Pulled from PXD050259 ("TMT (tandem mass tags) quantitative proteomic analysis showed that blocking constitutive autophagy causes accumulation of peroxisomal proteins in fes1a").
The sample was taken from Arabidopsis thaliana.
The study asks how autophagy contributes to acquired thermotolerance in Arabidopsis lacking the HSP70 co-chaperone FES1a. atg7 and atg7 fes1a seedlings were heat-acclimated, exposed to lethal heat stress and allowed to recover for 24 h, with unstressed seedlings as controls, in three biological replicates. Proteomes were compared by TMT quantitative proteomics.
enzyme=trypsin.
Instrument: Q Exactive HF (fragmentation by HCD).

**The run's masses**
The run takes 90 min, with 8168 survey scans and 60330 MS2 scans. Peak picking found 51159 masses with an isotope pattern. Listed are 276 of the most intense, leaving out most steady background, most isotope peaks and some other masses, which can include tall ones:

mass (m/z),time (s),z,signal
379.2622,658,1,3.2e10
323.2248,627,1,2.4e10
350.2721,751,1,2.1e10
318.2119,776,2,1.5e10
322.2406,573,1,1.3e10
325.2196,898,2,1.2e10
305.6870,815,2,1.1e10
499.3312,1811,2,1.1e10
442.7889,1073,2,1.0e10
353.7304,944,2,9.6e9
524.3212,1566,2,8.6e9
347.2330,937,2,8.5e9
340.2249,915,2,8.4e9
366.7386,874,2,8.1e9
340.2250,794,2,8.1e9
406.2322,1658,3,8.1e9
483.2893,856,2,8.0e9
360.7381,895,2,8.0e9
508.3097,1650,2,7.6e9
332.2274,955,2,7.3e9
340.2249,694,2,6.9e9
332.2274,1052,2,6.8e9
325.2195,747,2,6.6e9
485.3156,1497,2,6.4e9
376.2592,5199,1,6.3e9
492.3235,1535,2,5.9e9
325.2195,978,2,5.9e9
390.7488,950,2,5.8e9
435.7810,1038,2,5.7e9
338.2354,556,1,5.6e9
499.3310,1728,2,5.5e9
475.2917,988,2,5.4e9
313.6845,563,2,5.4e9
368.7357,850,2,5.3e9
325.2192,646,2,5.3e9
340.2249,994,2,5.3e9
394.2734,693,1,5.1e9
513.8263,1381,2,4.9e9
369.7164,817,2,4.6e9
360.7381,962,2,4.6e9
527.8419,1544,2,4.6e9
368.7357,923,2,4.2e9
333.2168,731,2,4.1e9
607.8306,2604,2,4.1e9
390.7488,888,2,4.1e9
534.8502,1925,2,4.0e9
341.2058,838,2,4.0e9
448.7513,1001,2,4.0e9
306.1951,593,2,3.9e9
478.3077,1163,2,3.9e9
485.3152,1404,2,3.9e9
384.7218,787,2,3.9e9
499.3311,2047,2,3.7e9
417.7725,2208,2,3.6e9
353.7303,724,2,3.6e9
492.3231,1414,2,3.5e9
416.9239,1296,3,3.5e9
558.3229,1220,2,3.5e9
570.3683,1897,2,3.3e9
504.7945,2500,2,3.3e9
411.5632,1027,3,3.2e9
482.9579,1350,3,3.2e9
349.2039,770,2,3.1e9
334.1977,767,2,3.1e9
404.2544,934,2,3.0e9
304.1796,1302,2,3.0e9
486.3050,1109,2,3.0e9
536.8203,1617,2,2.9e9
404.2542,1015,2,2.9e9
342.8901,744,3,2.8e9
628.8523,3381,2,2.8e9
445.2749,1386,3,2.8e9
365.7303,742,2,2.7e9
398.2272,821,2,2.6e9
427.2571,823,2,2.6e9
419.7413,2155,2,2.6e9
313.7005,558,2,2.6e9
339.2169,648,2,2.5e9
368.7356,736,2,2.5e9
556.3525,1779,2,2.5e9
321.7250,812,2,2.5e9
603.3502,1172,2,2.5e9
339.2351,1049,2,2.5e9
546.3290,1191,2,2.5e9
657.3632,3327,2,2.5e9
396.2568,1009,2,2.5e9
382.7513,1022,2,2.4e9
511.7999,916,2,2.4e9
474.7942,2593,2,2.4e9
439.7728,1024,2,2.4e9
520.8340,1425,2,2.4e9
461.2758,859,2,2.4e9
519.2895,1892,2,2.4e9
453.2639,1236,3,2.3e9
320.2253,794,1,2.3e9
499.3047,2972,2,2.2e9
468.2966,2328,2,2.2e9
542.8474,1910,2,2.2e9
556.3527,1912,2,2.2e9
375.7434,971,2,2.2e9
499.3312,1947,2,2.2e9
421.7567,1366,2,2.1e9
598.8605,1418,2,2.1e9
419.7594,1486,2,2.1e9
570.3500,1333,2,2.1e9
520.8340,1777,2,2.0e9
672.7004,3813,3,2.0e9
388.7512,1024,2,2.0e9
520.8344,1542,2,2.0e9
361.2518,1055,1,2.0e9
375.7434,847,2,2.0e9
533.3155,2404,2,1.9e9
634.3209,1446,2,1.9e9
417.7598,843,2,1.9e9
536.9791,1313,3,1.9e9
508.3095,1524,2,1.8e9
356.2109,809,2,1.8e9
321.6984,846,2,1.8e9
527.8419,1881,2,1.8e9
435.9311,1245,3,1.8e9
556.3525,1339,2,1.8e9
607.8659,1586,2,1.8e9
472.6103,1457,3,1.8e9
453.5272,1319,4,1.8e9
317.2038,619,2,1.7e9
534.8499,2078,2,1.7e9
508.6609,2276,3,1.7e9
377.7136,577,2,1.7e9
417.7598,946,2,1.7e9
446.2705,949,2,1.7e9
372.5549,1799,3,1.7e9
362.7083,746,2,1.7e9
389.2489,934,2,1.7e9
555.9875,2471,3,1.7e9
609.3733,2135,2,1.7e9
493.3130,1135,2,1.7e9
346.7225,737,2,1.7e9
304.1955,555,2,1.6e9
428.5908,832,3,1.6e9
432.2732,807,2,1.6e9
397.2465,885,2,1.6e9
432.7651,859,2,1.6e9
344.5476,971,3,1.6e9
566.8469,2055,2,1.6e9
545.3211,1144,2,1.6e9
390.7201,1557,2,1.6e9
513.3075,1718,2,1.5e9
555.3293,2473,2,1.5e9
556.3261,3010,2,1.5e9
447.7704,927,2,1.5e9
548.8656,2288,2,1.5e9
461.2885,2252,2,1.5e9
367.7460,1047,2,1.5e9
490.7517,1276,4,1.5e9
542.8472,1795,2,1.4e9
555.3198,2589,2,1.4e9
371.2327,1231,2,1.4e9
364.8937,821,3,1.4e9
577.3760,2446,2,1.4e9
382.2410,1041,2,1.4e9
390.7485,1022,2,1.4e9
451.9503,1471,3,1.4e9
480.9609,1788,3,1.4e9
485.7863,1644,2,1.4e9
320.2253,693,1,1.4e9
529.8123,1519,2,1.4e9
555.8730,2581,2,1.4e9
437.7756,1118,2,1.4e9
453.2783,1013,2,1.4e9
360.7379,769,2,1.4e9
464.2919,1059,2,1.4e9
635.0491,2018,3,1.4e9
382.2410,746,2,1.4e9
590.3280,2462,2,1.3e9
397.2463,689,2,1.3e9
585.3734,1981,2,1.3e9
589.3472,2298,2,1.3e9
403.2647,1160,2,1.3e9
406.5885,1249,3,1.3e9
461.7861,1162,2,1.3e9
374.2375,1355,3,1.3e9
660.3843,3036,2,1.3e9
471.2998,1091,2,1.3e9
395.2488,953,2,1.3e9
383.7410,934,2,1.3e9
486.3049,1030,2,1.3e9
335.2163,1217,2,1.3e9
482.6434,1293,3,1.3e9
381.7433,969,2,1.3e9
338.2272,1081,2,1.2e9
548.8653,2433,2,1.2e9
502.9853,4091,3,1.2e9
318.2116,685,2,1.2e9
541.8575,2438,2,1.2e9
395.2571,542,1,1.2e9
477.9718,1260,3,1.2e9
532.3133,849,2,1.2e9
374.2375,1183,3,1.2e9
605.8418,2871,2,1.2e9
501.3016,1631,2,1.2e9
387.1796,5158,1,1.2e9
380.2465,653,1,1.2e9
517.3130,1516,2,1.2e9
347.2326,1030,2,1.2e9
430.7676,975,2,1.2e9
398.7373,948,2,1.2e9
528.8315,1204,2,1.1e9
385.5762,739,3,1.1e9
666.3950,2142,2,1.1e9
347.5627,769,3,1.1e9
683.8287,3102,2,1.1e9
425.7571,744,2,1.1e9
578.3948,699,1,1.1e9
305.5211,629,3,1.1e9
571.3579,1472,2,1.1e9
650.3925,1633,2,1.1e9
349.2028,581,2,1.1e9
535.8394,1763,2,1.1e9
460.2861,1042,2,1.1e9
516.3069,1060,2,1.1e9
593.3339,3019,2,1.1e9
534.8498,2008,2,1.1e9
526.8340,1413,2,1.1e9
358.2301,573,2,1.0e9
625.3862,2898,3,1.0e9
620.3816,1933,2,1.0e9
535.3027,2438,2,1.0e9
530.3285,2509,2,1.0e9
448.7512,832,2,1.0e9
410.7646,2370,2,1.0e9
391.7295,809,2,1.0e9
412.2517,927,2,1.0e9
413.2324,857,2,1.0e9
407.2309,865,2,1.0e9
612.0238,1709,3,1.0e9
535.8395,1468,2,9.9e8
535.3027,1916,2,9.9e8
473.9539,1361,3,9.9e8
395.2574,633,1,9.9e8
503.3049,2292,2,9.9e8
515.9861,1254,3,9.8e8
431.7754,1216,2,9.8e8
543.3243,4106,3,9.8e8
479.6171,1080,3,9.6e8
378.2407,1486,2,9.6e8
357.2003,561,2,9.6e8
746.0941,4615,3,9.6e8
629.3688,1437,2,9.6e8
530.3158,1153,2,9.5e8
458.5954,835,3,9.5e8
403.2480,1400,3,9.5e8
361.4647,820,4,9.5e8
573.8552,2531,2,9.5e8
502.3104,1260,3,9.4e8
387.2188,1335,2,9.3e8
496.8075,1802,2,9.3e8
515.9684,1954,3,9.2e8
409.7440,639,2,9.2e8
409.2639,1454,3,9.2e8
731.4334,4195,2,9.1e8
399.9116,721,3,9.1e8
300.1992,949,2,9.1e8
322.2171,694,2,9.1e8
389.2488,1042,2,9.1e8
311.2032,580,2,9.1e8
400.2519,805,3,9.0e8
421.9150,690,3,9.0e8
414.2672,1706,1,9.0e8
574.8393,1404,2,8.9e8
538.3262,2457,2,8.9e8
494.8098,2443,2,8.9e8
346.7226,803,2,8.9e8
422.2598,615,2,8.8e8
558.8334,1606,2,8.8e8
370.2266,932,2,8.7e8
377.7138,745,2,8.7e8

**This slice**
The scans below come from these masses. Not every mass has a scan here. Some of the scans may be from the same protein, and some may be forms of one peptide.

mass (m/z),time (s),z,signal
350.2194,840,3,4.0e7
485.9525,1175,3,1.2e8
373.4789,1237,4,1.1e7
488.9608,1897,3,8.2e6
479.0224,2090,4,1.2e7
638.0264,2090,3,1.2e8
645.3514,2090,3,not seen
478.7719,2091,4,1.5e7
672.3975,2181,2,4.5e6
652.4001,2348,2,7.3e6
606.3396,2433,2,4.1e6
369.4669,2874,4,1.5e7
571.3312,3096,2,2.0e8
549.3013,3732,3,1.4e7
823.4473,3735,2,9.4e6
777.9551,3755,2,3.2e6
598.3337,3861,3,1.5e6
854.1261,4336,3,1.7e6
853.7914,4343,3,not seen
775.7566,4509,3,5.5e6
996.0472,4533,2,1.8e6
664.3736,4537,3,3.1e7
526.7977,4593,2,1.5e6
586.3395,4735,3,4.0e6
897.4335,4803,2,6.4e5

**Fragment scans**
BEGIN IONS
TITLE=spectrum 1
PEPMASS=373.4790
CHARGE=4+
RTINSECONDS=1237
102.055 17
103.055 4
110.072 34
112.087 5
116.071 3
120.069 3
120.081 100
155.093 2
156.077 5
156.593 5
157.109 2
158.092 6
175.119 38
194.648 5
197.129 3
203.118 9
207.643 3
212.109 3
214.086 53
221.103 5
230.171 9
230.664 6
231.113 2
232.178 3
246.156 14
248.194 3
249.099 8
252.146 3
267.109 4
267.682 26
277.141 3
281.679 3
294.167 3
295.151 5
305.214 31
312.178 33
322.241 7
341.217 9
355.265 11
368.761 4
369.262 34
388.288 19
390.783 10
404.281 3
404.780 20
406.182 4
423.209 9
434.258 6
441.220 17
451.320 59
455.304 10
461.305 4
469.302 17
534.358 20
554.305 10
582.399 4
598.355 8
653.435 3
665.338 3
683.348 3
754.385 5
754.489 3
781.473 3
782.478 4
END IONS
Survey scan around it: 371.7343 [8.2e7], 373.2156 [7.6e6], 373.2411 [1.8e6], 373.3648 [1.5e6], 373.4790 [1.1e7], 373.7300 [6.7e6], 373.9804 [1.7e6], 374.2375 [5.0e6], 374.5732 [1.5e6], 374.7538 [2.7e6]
Peptide call: [TMTpro]-K[TMTpro]AEIEHR
Match confidence: 0.99
Runners-up: none close
Protein: Adenylyltransferase and sulfurtransferase MOCS3 (MOCS3, Q9ZNW0)
Explained peaks: 102.055 is imm E; 110.072 is imm H; 112.087 is imm R-NH3; 156.593 is y2^2+; 157.109 is y1-H2O; 158.092 is y1-NH3; 175.119 is y1; 212.109 is y3-H2O^2+; 294.167 is y2-H2O; 295.151 is y2-NH3; 305.214 is tag ion; 312.178 is y2; 369.262 is b1^2+; 404.780 is b2^2+; 423.209 is y3-H2O; 441.220 is y3; 469.302 is b3^2+; 554.305 is y4; 665.338 is y5-H2O; 683.348 is y5; 754.385 is y6

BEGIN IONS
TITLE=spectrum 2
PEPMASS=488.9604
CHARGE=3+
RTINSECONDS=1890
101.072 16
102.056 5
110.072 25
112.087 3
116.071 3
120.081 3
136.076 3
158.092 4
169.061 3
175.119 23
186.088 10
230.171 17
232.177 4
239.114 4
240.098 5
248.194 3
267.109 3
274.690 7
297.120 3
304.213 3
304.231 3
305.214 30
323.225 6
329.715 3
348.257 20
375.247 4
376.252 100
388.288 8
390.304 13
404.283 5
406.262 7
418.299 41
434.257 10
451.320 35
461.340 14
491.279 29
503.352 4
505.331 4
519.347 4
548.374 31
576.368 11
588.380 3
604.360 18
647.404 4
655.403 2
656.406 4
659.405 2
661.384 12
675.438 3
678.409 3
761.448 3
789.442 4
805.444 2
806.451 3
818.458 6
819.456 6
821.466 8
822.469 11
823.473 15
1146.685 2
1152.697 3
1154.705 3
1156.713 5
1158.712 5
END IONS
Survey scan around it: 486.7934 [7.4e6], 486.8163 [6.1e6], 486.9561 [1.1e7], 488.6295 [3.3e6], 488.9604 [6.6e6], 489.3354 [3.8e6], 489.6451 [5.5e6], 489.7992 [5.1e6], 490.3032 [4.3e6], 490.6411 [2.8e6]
Peptide call: [TMTpro]-EGLGQQPK[TMTpro]
Match confidence: 0.99
Runners-up: none close
Protein: Similarity to transcription regulator (Q9FK48)
Explained peaks: 101.072 is imm Q; 102.056 is imm E; 274.690 is y2^2+; 305.214 is tag ion; 406.262 is a1; 434.257 is b1; 451.320 is y1; 491.279 is b2; 548.374 is y2; 576.368 is a3; 604.360 is b3; 659.405 is y3-NH3; 661.384 is b4; 761.448 is a5; 789.442 is b5

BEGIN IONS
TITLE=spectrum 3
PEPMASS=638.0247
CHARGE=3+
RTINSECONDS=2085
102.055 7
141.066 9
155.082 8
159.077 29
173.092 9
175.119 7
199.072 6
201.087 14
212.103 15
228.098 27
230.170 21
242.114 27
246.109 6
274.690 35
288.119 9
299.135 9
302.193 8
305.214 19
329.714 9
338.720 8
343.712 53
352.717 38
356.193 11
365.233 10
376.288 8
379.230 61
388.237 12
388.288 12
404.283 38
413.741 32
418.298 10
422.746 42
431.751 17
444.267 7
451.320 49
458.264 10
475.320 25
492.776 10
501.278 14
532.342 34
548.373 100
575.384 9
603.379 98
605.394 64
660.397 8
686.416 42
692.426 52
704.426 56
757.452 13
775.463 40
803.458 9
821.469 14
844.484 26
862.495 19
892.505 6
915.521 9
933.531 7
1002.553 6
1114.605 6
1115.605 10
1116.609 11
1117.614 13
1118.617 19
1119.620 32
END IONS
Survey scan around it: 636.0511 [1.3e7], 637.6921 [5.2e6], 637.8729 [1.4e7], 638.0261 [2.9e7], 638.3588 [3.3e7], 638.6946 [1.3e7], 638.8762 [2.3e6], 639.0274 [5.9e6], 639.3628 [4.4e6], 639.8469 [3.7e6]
Peptide call: [TMTpro]-VAGATASASAESGPK[TMTpro]
Match confidence: 0.99
Runners-up: none close
Protein: Uncharacterized protein At2g27730, mitochondrial (At2g27730, Q9ZUX4)
Explained peaks: 102.055 is imm E; 141.066 is int. AS-H2O; 155.082 is int. GP; 159.077 is int. AS; 173.092 is int. AT; 201.087 is int. AE; 228.098 is int. SAS-H2O; 242.114 is int. SGP; 246.109 is int. SAS; 274.690 is y2^2+; 288.119 is int. SAE; 305.214 is tag ion; 376.288 is a1; 404.283 is b1; 451.320 is y1; 475.320 is b2; 532.342 is b3; 548.373 is y2; 575.384 is a4; 603.379 is b4; 605.394 is y3; 686.416 is b5-H2O; 692.426 is y4; 704.426 is b5; 757.452 is b6-H2O; 775.463 is b6; 803.458 is y5-H2O; 821.469 is y5; 844.484 is b7-H2O; 862.495 is b7; 892.505 is y6; 915.521 is b8-H2O; 933.531 is b8; 1002.553 is b9-H2O

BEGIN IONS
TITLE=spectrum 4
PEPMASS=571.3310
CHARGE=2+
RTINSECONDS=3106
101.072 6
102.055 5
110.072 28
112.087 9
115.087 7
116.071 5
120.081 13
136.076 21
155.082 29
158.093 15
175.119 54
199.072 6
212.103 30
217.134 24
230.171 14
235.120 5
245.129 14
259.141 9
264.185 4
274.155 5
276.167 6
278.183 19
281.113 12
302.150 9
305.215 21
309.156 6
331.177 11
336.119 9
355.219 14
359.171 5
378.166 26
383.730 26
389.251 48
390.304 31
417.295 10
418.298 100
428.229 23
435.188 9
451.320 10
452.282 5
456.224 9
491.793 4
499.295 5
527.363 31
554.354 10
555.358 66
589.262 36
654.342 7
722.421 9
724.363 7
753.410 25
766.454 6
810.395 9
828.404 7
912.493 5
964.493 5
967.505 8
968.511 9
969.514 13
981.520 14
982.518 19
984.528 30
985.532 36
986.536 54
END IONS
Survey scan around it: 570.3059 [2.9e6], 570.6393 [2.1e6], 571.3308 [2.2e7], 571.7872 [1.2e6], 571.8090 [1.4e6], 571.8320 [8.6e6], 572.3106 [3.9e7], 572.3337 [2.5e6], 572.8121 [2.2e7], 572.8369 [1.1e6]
Peptide call: [TMTpro]-LYGDLTR
Match confidence: 0.60
Runners-up: [TMTpro]-IYGDITR, 0.35
I/L variants: identical fragment masses.
Protein: Expressed protein (At2g44640, O80503)
Explained peaks under the best match: 112.087 is imm R-NH3; 136.076 is imm Y; 158.093 is y1-NH3; 175.119 is y1; 259.141 is y2-NH3; 276.167 is y2; 305.215 is tag ion; 336.119 is int. YGD; 389.251 is y3; 390.304 is a1; 418.298 is b1; 724.363 is y6; 753.410 is b4

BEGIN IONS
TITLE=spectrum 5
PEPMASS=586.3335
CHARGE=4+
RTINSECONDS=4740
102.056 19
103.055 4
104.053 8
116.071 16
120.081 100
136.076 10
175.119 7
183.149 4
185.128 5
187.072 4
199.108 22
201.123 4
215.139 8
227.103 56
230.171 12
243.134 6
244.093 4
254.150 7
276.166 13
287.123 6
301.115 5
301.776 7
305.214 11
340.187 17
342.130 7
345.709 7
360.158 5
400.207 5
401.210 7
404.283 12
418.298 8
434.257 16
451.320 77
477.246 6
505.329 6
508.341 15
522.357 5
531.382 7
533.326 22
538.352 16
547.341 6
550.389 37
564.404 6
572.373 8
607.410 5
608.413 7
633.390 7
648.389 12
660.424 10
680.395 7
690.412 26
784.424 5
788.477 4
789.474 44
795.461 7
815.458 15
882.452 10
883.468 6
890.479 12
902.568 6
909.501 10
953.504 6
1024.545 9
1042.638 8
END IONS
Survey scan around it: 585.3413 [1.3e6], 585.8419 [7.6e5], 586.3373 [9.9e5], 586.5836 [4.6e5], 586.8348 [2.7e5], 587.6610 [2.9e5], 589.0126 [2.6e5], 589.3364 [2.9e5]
Peptide call: [TMTpro]-EVFSDAAIELGNELVK[TMTpro]
Match confidence: 0.99
Runners-up: none close
Protein: Cytokinin riboside 5'-monophosphate phosphoribohydrolase LOG8 (LOG8, Q84MC2)
Explained peaks: 102.056 is imm E; 120.081 is imm F; 301.115 is int. GNE; 305.214 is tag ion; 434.257 is b1; 451.320 is y1; 505.329 is a2; 533.326 is b2; 550.389 is y2; 680.395 is b3; 882.452 is b5

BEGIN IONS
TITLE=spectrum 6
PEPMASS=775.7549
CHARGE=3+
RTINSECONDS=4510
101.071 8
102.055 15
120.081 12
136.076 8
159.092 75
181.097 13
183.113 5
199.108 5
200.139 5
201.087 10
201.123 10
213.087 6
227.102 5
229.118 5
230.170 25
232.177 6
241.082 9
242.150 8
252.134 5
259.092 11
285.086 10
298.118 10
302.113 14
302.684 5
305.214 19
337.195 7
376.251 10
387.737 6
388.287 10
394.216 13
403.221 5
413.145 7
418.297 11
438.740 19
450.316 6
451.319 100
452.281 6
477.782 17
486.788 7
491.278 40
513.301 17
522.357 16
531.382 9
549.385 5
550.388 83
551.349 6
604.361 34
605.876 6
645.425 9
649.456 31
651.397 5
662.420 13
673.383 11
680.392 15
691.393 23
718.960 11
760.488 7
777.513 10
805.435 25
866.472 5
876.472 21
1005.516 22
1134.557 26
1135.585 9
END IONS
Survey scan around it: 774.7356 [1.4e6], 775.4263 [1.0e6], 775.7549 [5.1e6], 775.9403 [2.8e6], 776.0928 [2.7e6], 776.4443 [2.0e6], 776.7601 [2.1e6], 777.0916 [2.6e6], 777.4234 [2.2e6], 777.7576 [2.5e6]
Peptide call: [TMTpro]-ADISNAEEWDLQVVK[TMTpro]
Match confidence: 0.99
Runners-up: none close
Protein: Expressed protein (At2g44640, O80503)
Explained peaks: 101.071 is imm Q; 102.055 is imm E; 159.092 is imm W; 183.113 is int. IS-H2O; 201.087 is int. AE; 201.123 is int. IS; 229.118 is int. DI; 241.082 is int. EE-H2O; 242.150 is int. LQ; 259.092 is int. EE; 302.113 is int. WD; 305.214 is tag ion; 376.251 is b1; 451.319 is y1; 491.278 is b2; 550.388 is y2; 604.361 is b3; 649.456 is y3; 673.383 is b4-H2O; 691.393 is b4; 760.488 is y4-NH3; 777.513 is y4; 805.435 is b5; 876.472 is b6; 1005.516 is b7; 1134.557 is b8

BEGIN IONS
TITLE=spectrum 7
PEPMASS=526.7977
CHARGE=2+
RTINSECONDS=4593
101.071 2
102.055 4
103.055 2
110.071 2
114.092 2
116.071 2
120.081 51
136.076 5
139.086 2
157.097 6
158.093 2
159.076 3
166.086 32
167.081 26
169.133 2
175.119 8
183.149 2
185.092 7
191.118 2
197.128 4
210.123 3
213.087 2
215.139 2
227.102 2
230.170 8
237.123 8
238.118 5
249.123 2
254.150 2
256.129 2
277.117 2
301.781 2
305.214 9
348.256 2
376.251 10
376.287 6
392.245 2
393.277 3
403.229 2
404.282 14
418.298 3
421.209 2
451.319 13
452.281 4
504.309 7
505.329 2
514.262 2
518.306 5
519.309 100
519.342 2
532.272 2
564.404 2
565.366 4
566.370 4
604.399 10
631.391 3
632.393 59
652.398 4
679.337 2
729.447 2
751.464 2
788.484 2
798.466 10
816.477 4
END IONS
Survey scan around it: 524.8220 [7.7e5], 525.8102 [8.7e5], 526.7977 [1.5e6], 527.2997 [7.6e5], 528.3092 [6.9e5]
Peptide call: [TMTpro]-VDLPSAF
Match confidence: 0.98
Runners-up: none close
Protein: Expressed protein (At2g44640, O80503)
Explained peaks: 120.081 is imm F; 157.097 is int. PS-CO; 159.076 is int. SA; 166.086 is y1; 167.081 is int. PS-H2O; 185.092 is int. PS; 237.123 is y2; 238.118 is int. PSA-H2O; 256.129 is int. PSA; 305.214 is tag ion; 376.287 is a1; 404.282 is b1; 421.209 is y4; 519.309 is b2; 604.399 is a3; 632.393 is b3; 729.447 is b4; 788.484 is a5; 798.466 is b5-H2O; 816.477 is b5

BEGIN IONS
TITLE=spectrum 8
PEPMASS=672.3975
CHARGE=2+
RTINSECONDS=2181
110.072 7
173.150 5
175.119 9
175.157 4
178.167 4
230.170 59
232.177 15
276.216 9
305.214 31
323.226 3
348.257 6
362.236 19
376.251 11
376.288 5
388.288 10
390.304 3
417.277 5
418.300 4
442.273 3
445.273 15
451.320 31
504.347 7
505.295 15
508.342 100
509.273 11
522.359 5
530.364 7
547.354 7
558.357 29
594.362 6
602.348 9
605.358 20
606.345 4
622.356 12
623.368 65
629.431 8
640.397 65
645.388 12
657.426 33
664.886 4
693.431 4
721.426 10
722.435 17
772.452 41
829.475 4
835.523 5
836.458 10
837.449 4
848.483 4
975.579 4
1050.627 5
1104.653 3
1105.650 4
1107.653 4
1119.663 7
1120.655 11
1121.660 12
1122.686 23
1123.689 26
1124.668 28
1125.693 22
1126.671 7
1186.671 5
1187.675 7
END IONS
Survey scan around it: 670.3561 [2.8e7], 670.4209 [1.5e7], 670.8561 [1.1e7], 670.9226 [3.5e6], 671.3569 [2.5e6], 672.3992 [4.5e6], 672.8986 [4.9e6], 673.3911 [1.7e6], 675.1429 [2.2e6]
Peptide call: [TMTpro]-GM[Oxidation]LVN[Deamidated]GK[TMTpro]
Match confidence: 0.99
Runners-up: none close
Protein: Expressed protein (At2g44640, O80503)
Explained peaks: 305.214 is tag ion; 362.236 is b1; 445.273 is b2-CH4SO; 451.320 is y1; 508.342 is y2; 509.273 is b2; 558.357 is b3-CH4SO; 594.362 is a3; 605.358 is y3-H2O; 606.345 is y3-NH3; 622.356 is b3; 623.368 is y3; 640.397 is prec-CH4SO^2+; 657.426 is b4-CH4SO; 693.431 is a4; 721.426 is b4; 722.435 is y4; 772.452 is b5-CH4SO; 829.475 is b6-CH4SO; 835.523 is y5; 836.458 is b5

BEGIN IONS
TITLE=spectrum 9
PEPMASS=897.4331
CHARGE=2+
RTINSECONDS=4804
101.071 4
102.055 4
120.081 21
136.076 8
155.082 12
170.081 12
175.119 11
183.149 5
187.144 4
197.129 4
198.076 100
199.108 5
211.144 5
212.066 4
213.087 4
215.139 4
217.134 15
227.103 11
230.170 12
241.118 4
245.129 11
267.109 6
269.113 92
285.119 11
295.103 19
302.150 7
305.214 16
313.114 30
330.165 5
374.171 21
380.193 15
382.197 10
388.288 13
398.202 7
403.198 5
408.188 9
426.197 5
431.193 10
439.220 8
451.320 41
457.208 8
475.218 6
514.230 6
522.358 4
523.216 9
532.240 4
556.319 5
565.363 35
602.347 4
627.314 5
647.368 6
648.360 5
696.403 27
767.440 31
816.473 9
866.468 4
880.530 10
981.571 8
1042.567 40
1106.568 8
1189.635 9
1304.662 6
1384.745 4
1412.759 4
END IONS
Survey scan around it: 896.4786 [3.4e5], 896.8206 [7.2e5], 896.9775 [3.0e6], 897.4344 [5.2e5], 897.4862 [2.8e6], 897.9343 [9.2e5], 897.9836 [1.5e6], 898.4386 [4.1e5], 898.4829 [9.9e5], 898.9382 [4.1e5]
Peptide call: not identified

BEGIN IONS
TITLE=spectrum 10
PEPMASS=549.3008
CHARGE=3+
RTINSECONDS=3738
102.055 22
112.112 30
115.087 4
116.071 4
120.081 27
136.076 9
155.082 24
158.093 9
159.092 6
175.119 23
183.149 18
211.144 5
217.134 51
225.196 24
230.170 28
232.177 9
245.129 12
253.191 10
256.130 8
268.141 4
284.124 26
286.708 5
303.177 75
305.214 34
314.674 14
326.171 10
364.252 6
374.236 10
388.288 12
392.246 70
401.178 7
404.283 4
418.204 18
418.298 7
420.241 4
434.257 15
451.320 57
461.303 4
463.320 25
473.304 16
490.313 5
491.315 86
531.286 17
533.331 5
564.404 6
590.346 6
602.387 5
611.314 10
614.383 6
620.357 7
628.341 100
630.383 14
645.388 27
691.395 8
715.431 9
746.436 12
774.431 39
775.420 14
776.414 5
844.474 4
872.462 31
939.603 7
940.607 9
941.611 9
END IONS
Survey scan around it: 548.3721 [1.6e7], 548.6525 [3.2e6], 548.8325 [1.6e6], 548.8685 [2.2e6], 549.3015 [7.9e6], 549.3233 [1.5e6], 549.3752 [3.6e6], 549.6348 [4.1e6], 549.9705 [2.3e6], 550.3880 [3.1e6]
Peptide call: [TMTpro]-SVPGEPFPLDGAR
Match confidence: 0.99
Runners-up: none close
Protein: Expressed protein (At2g44640, O80503)
Explained peaks: 102.055 is imm E; 120.081 is imm F; 155.082 is int. PG; 158.093 is y1-NH3; 175.119 is y1; 183.149 is int. PL-CO; 211.144 is int. PL; 217.134 is int. PF-CO; 245.129 is int. PF; 284.124 is int. PGE; 303.177 is y3; 305.214 is tag ion; 314.674 is y6^2+; 326.171 is int. PLD; 364.252 is a1; 392.246 is b1; 401.178 is y4-NH3; 418.204 is y4; 463.320 is a2; 473.304 is b2-H2O; 491.315 is b2; 531.286 is y5; 611.314 is y6-NH3; 628.341 is y6; 645.388 is b4; 746.436 is a5; 774.431 is b5; 872.462 is y8

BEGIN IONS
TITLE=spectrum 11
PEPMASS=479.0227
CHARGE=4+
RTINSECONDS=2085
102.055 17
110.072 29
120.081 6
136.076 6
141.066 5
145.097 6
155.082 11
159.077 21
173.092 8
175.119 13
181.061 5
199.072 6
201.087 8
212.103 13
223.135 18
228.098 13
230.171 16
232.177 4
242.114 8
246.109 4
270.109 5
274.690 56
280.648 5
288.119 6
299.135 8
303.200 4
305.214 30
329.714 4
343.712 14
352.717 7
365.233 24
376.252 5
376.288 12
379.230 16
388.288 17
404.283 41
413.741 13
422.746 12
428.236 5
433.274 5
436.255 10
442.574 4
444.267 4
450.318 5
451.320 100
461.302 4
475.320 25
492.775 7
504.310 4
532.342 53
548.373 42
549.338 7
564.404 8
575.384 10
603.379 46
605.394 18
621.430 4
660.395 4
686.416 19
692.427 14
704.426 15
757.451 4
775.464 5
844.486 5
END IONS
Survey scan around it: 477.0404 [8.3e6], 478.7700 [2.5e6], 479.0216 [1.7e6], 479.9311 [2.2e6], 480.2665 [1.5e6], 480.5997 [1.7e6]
Peptide call: [TMTpro]-VAGATASASAESGPK[TMTpro] picked at isotope +1
Match confidence: 0.99
Runners-up: none close
Protein: Uncharacterized protein At2g27730, mitochondrial (At2g27730, Q9ZUX4)
Explained peaks: 102.055 is imm E; 141.066 is int. AS-H2O; 145.097 is int. AT-CO; 155.082 is int. GP; 159.077 is int. AS; 173.092 is int. AT; 201.087 is int. AE; 228.098 is int. SAS-H2O; 242.114 is int. SGP; 246.109 is int. SAS; 270.109 is int. SAE-H2O; 274.690 is y2^2+; 288.119 is int. SAE; 303.200 is y3^2+; 305.214 is tag ion; 376.288 is a1; 404.283 is b1; 451.320 is y1; 475.320 is b2; 532.342 is b3; 548.373 is y2; 575.384 is a4; 603.379 is b4; 605.394 is y3; 686.416 is b5-H2O; 692.427 is y4; 704.426 is b5; 757.451 is b6-H2O; 775.464 is b6; 844.486 is b7-H2O

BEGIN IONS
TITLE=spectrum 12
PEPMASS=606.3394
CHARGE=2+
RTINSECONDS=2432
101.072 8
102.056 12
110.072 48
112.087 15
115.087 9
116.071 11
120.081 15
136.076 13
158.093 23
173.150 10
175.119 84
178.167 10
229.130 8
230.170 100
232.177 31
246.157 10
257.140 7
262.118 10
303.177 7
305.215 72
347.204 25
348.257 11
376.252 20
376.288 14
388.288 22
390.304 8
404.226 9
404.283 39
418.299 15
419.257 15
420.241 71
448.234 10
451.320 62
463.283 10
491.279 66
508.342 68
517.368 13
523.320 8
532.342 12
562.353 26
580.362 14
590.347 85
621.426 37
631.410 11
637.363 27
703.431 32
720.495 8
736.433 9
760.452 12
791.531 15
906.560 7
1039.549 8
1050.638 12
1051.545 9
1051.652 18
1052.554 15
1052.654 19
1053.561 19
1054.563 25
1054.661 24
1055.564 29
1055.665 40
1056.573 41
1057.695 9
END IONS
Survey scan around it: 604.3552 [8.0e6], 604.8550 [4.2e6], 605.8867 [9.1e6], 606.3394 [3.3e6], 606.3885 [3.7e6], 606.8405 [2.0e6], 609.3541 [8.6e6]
Peptide call: [TMTpro]-AFNVETAR
Match confidence: 0.99
Runners-up: none close
Protein: At1g62730 (At1g62730, Q9SI77)
Explained peaks: 102.056 is imm E; 112.087 is imm R-NH3; 120.081 is imm F; 158.093 is y1-NH3; 175.119 is y1; 229.130 is y2-NH3; 246.157 is y2; 305.215 is tag ion; 347.204 is y3; 348.257 is a1; 376.252 is b1; 523.320 is b2; 637.363 is b3; 736.433 is b4

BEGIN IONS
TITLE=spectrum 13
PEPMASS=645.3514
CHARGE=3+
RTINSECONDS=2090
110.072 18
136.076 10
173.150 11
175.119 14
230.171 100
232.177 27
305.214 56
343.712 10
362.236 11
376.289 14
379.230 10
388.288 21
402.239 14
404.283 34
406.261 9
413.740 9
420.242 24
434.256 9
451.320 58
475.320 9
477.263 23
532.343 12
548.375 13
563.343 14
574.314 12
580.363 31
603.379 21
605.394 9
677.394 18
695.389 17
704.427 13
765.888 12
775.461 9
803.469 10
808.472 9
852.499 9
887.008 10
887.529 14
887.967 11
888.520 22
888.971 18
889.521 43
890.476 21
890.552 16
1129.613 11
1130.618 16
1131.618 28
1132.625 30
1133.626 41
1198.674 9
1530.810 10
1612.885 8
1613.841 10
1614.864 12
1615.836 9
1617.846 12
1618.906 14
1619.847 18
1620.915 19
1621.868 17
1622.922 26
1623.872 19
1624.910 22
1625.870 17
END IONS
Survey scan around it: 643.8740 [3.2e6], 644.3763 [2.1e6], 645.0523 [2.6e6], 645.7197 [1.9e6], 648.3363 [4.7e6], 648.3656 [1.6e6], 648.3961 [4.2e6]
Compared with scan 3, this peptide measures about 21.98 Da heavier. Recurring here: scan 3's b2, b3, b4, b5, b6, y1, y2 and y3.
Peptide call: [TMTpro]-VAGATASASAESGPK[TMTpro] and a sodium ion in place of a proton (+21.982 Da), position not fixed by the fragments
Match confidence: 0.90
Runners-up: none close
Protein: Uncharacterized protein At2g27730, mitochondrial (At2g27730, Q9ZUX4)
Explained peaks: 305.214 is tag ion; 376.289 is a1; 404.283 is b1; 451.320 is y1; 475.320 is b2; 532.343 is b3; 548.375 is y2; 603.379 is b4; 605.394 is y3; 704.427 is b5; 765.888 is y14^2+; 775.461 is b6

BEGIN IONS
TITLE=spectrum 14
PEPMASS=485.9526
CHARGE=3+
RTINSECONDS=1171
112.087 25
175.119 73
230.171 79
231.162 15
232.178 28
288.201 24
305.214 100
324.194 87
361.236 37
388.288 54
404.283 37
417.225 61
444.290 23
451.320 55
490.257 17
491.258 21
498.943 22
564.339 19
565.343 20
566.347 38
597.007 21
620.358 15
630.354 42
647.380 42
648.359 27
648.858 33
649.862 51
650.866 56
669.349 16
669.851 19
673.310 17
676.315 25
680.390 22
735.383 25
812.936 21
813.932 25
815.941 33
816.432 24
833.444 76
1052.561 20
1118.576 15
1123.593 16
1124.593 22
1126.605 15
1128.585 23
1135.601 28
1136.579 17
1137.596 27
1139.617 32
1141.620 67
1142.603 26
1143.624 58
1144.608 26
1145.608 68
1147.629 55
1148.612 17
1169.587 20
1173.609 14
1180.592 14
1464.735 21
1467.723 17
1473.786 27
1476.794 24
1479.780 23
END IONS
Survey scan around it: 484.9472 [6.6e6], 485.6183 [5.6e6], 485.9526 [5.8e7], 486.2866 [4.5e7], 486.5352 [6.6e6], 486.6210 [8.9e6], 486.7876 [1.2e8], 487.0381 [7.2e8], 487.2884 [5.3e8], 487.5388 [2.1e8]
Peptide call: [TMTpro]-VSEDK[TMTpro]NR
Match confidence: 0.90
Runners-up: none close
Protein: Uncharacterized protein At2g27730, mitochondrial (At2g27730, Q9ZUX4)
Explained peaks: 112.087 is imm R-NH3; 175.119 is y1; 305.214 is tag ion; 361.236 is y3^2+; 404.283 is b1; 620.358 is b3; 735.383 is b4; 1052.561 is y6

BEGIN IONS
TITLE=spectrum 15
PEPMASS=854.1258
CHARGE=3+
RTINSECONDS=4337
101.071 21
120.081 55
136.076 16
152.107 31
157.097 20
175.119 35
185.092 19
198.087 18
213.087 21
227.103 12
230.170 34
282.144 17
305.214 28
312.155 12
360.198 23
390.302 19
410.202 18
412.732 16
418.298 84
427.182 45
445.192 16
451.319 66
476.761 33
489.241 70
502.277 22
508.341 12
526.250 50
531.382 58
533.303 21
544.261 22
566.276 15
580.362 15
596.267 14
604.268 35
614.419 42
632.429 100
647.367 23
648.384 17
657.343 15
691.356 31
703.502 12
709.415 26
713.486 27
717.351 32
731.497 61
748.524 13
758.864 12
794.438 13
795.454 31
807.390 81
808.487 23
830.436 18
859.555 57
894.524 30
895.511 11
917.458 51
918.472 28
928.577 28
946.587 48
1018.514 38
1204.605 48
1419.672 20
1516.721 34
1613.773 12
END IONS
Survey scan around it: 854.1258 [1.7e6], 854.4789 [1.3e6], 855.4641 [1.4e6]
Peptide call: [TMTpro]-LLTVQSPPSQGETSLIDEANR picked at isotope +1
Match confidence: 0.99
Runners-up: none close
Protein: Retinal-binding protein (TOPTELOMERE.1, F4K7W6)
Explained peaks: 101.071 is imm Q; 157.097 is int. SP-CO; 175.119 is y1; 185.092 is int. SP; 282.144 is int. SPP; 305.214 is tag ion; 360.198 is y3; 390.302 is a1; 410.202 is int. QSPP; 418.298 is b1; 489.241 is y4; 531.382 is b2; 596.267 is int. PPSQGE; 604.268 is y5; 614.419 is b3-H2O; 632.429 is b3; 703.502 is a4; 713.486 is b4-H2O; 717.351 is y6; 731.497 is b4; 758.864 is y14^2+; 807.390 is y15^2+; 830.436 is y7; 859.555 is b5; 928.577 is b6-H2O; 946.587 is b6; 1018.514 is y9; 1419.672 is y13; 1516.721 is y14; 1613.773 is y15

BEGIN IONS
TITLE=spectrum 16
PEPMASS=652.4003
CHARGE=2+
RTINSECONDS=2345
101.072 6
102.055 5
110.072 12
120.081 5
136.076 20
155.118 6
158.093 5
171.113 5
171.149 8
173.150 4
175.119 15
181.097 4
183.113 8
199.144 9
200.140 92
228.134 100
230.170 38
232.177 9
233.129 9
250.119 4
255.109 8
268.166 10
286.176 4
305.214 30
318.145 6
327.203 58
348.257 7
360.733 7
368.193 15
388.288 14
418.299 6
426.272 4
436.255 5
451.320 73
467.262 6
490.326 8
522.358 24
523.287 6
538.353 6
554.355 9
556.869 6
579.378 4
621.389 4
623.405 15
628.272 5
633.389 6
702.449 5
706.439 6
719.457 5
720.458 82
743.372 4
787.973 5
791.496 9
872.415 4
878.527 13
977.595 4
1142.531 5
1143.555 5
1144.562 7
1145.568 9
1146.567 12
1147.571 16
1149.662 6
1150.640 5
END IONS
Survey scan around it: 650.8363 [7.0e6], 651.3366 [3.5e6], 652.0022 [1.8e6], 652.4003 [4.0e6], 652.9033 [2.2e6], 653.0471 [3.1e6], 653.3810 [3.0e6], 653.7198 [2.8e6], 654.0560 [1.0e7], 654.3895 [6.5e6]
Peptide call: NIVVSAPTAK[TMTpro]
Match confidence: 0.99
Runners-up: none close
Protein: Cytokinin riboside 5'-monophosphate phosphoribohydrolase LOG8 (LOG8, Q84MC2)
Explained peaks: 171.149 is int. VV-CO; 199.144 is int. VV; 200.140 is a2; 228.134 is b2; 268.166 is int. VVS-H2O; 286.176 is int. VVS; 305.214 is tag ion; 327.203 is b3; 426.272 is b4; 451.320 is y1; 522.358 is y2; 623.405 is y3; 702.449 is y4-H2O; 720.458 is y4; 791.496 is y5; 878.527 is y6; 977.595 is y7

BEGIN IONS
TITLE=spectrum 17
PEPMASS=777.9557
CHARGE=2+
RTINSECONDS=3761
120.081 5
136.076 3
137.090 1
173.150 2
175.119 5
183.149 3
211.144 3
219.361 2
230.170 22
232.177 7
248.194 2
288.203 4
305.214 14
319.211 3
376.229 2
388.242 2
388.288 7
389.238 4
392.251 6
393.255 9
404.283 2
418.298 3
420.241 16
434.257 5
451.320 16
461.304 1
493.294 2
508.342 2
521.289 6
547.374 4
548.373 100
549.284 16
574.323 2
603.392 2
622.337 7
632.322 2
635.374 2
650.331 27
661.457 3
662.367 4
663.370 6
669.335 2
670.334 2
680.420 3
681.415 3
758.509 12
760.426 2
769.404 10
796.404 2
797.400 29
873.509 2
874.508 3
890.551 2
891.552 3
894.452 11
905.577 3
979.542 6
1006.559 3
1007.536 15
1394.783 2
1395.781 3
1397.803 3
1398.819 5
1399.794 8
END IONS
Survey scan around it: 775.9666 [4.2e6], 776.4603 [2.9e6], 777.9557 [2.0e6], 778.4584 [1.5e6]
Peptide call: [TMTpro]-DTEFPIPK[TMTpro]
Match confidence: 0.99
Runners-up: none close
Protein: Alpha/beta-Hydrolases superfamily protein (MWD9.26, Q9FMQ5)
Explained peaks: 120.081 is imm F; 183.149 is int. PI-CO; 211.144 is int. PI; 305.214 is tag ion; 420.241 is b1; 451.320 is y1; 493.294 is a2; 521.289 is b2; 548.373 is y2; 622.337 is a3; 632.322 is b3-H2O; 650.331 is b3; 661.457 is y3; 758.509 is y4; 769.404 is a4; 797.400 is b4; 894.452 is b5; 905.577 is y5; 979.542 is a6; 1007.536 is b6

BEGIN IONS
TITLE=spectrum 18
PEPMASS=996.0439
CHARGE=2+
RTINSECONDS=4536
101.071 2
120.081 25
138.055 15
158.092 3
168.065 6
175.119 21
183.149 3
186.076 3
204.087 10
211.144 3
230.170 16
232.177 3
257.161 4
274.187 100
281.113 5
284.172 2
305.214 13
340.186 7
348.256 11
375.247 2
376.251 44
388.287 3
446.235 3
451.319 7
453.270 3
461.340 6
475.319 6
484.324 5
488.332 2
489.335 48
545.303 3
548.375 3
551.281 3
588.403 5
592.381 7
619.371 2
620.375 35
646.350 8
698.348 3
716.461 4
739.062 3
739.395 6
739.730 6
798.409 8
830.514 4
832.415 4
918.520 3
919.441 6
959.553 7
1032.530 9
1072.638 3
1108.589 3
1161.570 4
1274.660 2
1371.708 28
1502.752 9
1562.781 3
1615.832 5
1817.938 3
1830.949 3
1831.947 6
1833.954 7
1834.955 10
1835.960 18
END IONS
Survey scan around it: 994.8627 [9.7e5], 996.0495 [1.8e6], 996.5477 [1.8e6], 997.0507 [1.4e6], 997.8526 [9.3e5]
Peptide call: [TMTpro]-ALMPIEISGETVGDVR
Match confidence: 0.99
Runners-up: none close
Protein: Cytokinin riboside 5'-monophosphate phosphoribohydrolase LOG8 (LOG8, Q84MC2)
Explained peaks: 158.092 is y1-NH3; 175.119 is y1; 183.149 is int. PI-CO; 211.144 is int. PI; 257.161 is y2-NH3; 274.187 is y2; 305.214 is tag ion; 340.186 is int. PIE; 348.256 is a1; 376.251 is b1; 446.235 is y4; 453.270 is int. PIEI; 461.340 is a2; 489.335 is b2; 545.303 is y5; 592.381 is a3; 620.375 is b3; 646.350 is y6; 830.514 is b5; 832.415 is y8; 919.441 is y9; 959.553 is b6; 1032.530 is y10; 1072.638 is b7; 1161.570 is y11; 1274.660 is y12; 1371.708 is y13; 1502.752 is y14; 1615.832 is y15

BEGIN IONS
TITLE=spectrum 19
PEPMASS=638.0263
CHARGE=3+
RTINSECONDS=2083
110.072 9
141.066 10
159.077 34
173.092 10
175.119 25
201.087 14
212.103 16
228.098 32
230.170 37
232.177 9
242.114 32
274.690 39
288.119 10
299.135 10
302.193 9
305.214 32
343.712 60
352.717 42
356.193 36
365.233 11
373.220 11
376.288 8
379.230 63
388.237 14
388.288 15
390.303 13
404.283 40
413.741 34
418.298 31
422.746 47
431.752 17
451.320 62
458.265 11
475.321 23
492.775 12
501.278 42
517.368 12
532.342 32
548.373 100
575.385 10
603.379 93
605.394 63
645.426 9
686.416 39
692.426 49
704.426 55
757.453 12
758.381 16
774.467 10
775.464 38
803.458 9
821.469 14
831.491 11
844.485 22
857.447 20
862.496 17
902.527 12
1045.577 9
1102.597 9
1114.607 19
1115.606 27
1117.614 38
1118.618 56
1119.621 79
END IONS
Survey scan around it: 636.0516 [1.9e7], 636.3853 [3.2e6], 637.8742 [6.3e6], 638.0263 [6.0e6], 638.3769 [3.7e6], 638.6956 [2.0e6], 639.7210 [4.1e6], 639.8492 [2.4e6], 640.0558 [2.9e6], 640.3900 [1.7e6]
Same precursor as scan 3 and at about the same time. Shared peaks include that scan's b6, b7, y1, y2, y2^2+, y3, y4 and y5.
Peptide call: [TMTpro]-VAGATASASAESGPK[TMTpro]
Match confidence: 0.99
Runners-up: none close
Protein: Uncharacterized protein At2g27730, mitochondrial (At2g27730, Q9ZUX4)
Explained peaks: 242.114 is int. SGP; 274.690 is y2^2+; 288.119 is int. SAE; 305.214 is tag ion; 376.288 is a1; 404.283 is b1; 451.320 is y1; 475.321 is b2; 532.342 is b3; 548.373 is y2; 575.385 is a4; 603.379 is b4; 605.394 is y3; 686.416 is b5-H2O; 692.426 is y4; 704.426 is b5; 757.453 is b6-H2O; 775.464 is b6; 803.458 is y5-H2O; 821.469 is y5; 844.485 is b7-H2O; 862.496 is b7
Further peaks fit a co-eluting peptide: [TMTpro]-LVGAEGAPTR (2+), giving 175.119 is y1; 373.220 is y3; 501.278 is y5; 517.368 is b2; 645.426 is b4; 758.381 is y8; 774.467 is b5; 831.491 is b6; 857.447 is y9; 902.527 is b7

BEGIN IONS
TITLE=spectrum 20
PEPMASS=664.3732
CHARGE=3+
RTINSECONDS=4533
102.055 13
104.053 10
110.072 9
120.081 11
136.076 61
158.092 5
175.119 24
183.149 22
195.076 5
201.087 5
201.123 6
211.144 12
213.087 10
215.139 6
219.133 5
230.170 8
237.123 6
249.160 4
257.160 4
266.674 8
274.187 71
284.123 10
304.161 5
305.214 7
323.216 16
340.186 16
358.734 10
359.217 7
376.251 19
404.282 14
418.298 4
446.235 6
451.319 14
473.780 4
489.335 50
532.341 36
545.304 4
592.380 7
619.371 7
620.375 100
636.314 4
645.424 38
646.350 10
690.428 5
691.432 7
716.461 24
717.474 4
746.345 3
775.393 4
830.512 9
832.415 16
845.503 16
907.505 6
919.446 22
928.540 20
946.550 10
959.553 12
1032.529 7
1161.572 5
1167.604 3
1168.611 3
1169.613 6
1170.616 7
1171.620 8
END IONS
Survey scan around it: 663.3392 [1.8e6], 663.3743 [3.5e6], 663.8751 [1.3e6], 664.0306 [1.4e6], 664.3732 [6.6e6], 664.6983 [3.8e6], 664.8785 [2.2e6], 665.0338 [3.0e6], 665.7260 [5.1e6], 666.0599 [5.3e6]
Same neutral mass as scan 18, at another charge and at about the same time. Recurring here: scan 18's y2, y4, y5, y6, y8, y9, y10 and y11.
Peptide call: [TMTpro]-ALMPIEISGETVGDVR
Match confidence: 0.90
Runners-up: none close
Protein: Cytokinin riboside 5'-monophosphate phosphoribohydrolase LOG8 (LOG8, Q84MC2)
Explained peaks: 102.055 is imm E; 104.053 is imm M; 158.092 is y1-NH3; 175.119 is y1; 183.149 is int. PI-CO; 201.123 is int. IS; 211.144 is int. PI; 257.160 is y2-NH3; 274.187 is y2; 305.214 is tag ion; 340.186 is int. PIE; 376.251 is b1; 446.235 is y4; 489.335 is b2; 545.304 is y5; 592.380 is a3; 620.375 is b3; 646.350 is y6; 775.393 is y7; 830.512 is b5; 832.415 is y8; 919.446 is y9; 959.553 is b6; 1032.529 is y10; 1161.572 is y11

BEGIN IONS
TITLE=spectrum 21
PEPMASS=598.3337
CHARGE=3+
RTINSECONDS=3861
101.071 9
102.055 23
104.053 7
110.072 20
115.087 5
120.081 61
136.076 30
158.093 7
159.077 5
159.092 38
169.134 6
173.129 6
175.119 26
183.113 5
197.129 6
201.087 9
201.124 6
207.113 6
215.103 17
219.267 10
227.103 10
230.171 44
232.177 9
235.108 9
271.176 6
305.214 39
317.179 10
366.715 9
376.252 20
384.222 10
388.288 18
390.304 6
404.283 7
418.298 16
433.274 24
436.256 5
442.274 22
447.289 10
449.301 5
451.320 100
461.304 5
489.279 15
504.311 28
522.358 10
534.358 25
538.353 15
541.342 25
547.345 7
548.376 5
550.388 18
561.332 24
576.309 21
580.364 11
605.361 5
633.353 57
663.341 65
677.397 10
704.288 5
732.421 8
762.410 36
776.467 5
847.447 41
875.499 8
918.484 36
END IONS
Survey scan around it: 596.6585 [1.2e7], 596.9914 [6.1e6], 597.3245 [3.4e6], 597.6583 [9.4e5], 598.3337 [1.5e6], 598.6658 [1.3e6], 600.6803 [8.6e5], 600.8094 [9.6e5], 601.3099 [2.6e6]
Peptide call: [TMTpro]-QAEVDALVSSGGSIR
Match confidence: 0.90
Runners-up: none close
Protein: Retinal-binding protein (TOPTELOMERE.1, F4K7W6)
Explained peaks: 101.071 is imm Q; 102.055 is imm E; 158.093 is y1-NH3; 175.119 is y1; 271.176 is y2-NH3; 305.214 is tag ion; 433.274 is b1; 489.279 is y5; 504.311 is b2; 576.309 is y6; 605.361 is a3; 633.353 is b3; 663.341 is y7; 732.421 is b4; 762.410 is y8; 847.447 is b5; 875.499 is y9; 918.484 is b6

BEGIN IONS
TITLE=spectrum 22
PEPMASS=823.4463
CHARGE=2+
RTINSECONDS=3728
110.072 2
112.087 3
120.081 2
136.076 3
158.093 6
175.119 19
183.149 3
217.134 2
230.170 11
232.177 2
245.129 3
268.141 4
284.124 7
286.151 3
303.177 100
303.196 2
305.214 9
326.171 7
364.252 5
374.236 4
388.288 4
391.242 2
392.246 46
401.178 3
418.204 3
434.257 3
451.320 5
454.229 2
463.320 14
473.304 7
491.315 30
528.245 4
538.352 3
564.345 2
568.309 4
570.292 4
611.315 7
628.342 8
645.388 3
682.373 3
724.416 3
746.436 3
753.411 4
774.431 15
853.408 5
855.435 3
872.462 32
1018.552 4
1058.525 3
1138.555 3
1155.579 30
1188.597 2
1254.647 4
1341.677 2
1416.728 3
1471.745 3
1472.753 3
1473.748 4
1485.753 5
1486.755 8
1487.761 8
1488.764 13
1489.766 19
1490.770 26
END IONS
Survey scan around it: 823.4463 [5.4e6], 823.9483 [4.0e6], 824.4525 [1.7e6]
The same neutral mass as scan 10, at another charge and at about the same time. Shared peaks include scan 10's b2, b4, b5, y1, y3, y4, y6 and y8.
Peptide call: [TMTpro]-SVPGEPFPLDGAR
Match confidence: 0.99
Runners-up: none close
Protein: Expressed protein (At2g44640, O80503)
Explained peaks: 112.087 is imm R-NH3; 120.081 is imm F; 158.093 is y1-NH3; 175.119 is y1; 217.134 is int. PF-CO; 245.129 is int. PF; 284.124 is int. PGE; 286.151 is y3-NH3; 303.177 is y3; 305.214 is tag ion; 326.171 is int. PLD; 364.252 is a1; 392.246 is b1; 401.178 is y4-NH3; 418.204 is y4; 454.229 is int. PLDGA; 463.320 is a2; 473.304 is b2-H2O; 491.315 is b2; 528.245 is int. PGEPF; 570.292 is int. PFPLD; 611.315 is y6-NH3; 628.342 is y6; 645.388 is b4; 746.436 is a5; 774.431 is b5; 855.435 is y8-NH3; 872.462 is y8; 1018.552 is b7; 1058.525 is y10; 1138.555 is y11-NH3; 1155.579 is y11; 1254.647 is y12

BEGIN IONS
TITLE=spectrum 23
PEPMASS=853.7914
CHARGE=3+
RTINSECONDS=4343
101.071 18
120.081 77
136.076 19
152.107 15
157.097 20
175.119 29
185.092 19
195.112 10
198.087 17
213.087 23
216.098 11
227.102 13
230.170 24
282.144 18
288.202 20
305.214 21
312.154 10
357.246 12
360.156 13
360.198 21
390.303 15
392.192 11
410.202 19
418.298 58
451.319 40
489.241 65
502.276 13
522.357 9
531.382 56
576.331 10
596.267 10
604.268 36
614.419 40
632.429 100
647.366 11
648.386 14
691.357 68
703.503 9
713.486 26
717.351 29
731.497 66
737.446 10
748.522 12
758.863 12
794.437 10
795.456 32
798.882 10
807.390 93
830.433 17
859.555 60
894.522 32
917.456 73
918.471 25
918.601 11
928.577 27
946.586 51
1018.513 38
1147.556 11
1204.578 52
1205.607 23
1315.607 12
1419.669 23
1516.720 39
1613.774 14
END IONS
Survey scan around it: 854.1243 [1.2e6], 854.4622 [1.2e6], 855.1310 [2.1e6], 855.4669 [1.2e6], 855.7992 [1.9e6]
Peptide call: [TMTpro]-LLTVQSPPSQGETSLIDEANR
Match confidence: 0.99
Runners-up: none close
Protein: Retinal-binding protein (TOPTELOMERE.1, F4K7W6)
Explained peaks: 101.071 is imm Q; 157.097 is int. SP-CO; 175.119 is y1; 185.092 is int. SP; 195.112 is int. PP; 198.087 is int. QS-H2O; 216.098 is int. QS; 282.144 is int. SPP; 305.214 is tag ion; 360.198 is y3; 390.303 is a1; 410.202 is int. QSPP; 418.298 is b1; 489.241 is y4; 531.382 is b2; 596.267 is int. PPSQGE; 604.268 is y5; 614.419 is b3-H2O; 632.429 is b3; 703.503 is a4; 713.486 is b4-H2O; 717.351 is y6; 731.497 is b4; 758.863 is y14^2+; 798.882 is y15-NH3^2+; 807.390 is y15^2+; 830.433 is y7; 859.555 is b5; 928.577 is b6-H2O; 946.586 is b6; 1018.513 is y9; 1147.556 is y10; 1204.578 is y11; 1315.607 is y12-NH3; 1419.669 is y13; 1516.720 is y14; 1613.774 is y15

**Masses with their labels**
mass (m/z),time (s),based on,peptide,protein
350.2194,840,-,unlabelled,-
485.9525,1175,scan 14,[TMTpro]-VSEDK[TMTpro]NR,At2g27730
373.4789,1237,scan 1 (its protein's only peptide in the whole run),[TMTpro]-K[TMTpro]AEIEHR,MOCS3 (rests on one peptide)
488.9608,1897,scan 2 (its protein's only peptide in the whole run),[TMTpro]-EGLGQQPK[TMTpro],Similarity to transcription regulator (Q9FK48) (rests on one peptide)
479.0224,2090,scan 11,[TMTpro]-VAGATASASAESGPK[TMTpro] picked at isotope +1,At2g27730
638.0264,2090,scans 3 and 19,[TMTpro]-VAGATASASAESGPK[TMTpro],At2g27730
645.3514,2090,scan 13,"[TMTpro]-VAGATASASAESGPK[TMTpro] plus a sodium ion in place of a proton (+21.982 Da), site not determined",At2g27730
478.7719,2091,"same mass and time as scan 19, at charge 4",[TMTpro]-VAGATASASAESGPK[TMTpro],At2g27730
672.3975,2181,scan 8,[TMTpro]-GM[Oxidation]LVN[Deamidated]GK[TMTpro],Expressed protein (O80503)
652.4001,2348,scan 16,NIVVSAPTAK[TMTpro],LOG8
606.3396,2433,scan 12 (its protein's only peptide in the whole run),[TMTpro]-AFNVETAR,At1g62730 (Q9SI77) (rests on one peptide)
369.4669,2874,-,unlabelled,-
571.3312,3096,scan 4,[TMTpro]-LYGDLTR (I or L uncertain),Expressed protein (O80503)
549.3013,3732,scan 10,[TMTpro]-SVPGEPFPLDGAR,Expressed protein (O80503)
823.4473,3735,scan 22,[TMTpro]-SVPGEPFPLDGAR,Expressed protein (O80503)
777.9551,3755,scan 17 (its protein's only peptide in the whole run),[TMTpro]-DTEFPIPK[TMTpro],MWD9.26 (rests on one peptide)
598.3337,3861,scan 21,[TMTpro]-QAEVDALVSSGGSIR,TOPTELOMERE.1
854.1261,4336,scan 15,[TMTpro]-LLTVQSPPSQGETSLIDEANR picked at isotope +1,TOPTELOMERE.1
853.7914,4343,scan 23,[TMTpro]-LLTVQSPPSQGETSLIDEANR,TOPTELOMERE.1
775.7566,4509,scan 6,[TMTpro]-ADISNAEEWDLQVVK[TMTpro],Expressed protein (O80503)
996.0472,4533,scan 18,[TMTpro]-ALMPIEISGETVGDVR,LOG8
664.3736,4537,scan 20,[TMTpro]-ALMPIEISGETVGDVR,LOG8
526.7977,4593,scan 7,[TMTpro]-VDLPSAF,Expressed protein (O80503)
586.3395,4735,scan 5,[TMTpro]-EVFSDAAIELGNELVK[TMTpro],LOG8
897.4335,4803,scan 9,unlabelled,-

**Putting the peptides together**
- Scans 3, 11, 13, 14 and 19: 2 peptides of Uncharacterized protein At2g27730, mitochondrial (At2g27730, Q9ZUX4). These scans cover residues 61-82 of its 113 residues.
- Scans 4, 6, 7, 8, 10 and 22: 5 peptides of Expressed protein (At2g44640, O80503). These scans cover residues 29-41, 110-124, 314-320, 345-351 and 356-362 of its 451 residues.
- Scans 5, 16, 18 and 20: 3 peptides of Cytokinin riboside 5'-monophosphate phosphoribohydrolase LOG8 (LOG8, Q84MC2). These scans cover residues 24-39, 75-90 and 169-178 of its 216 residues.
- Scans 15, 21 and 23: 2 peptides of Retinal-binding protein (TOPTELOMERE.1, F4K7W6). These scans cover residues 44-64 and 166-180 of its 479 residues.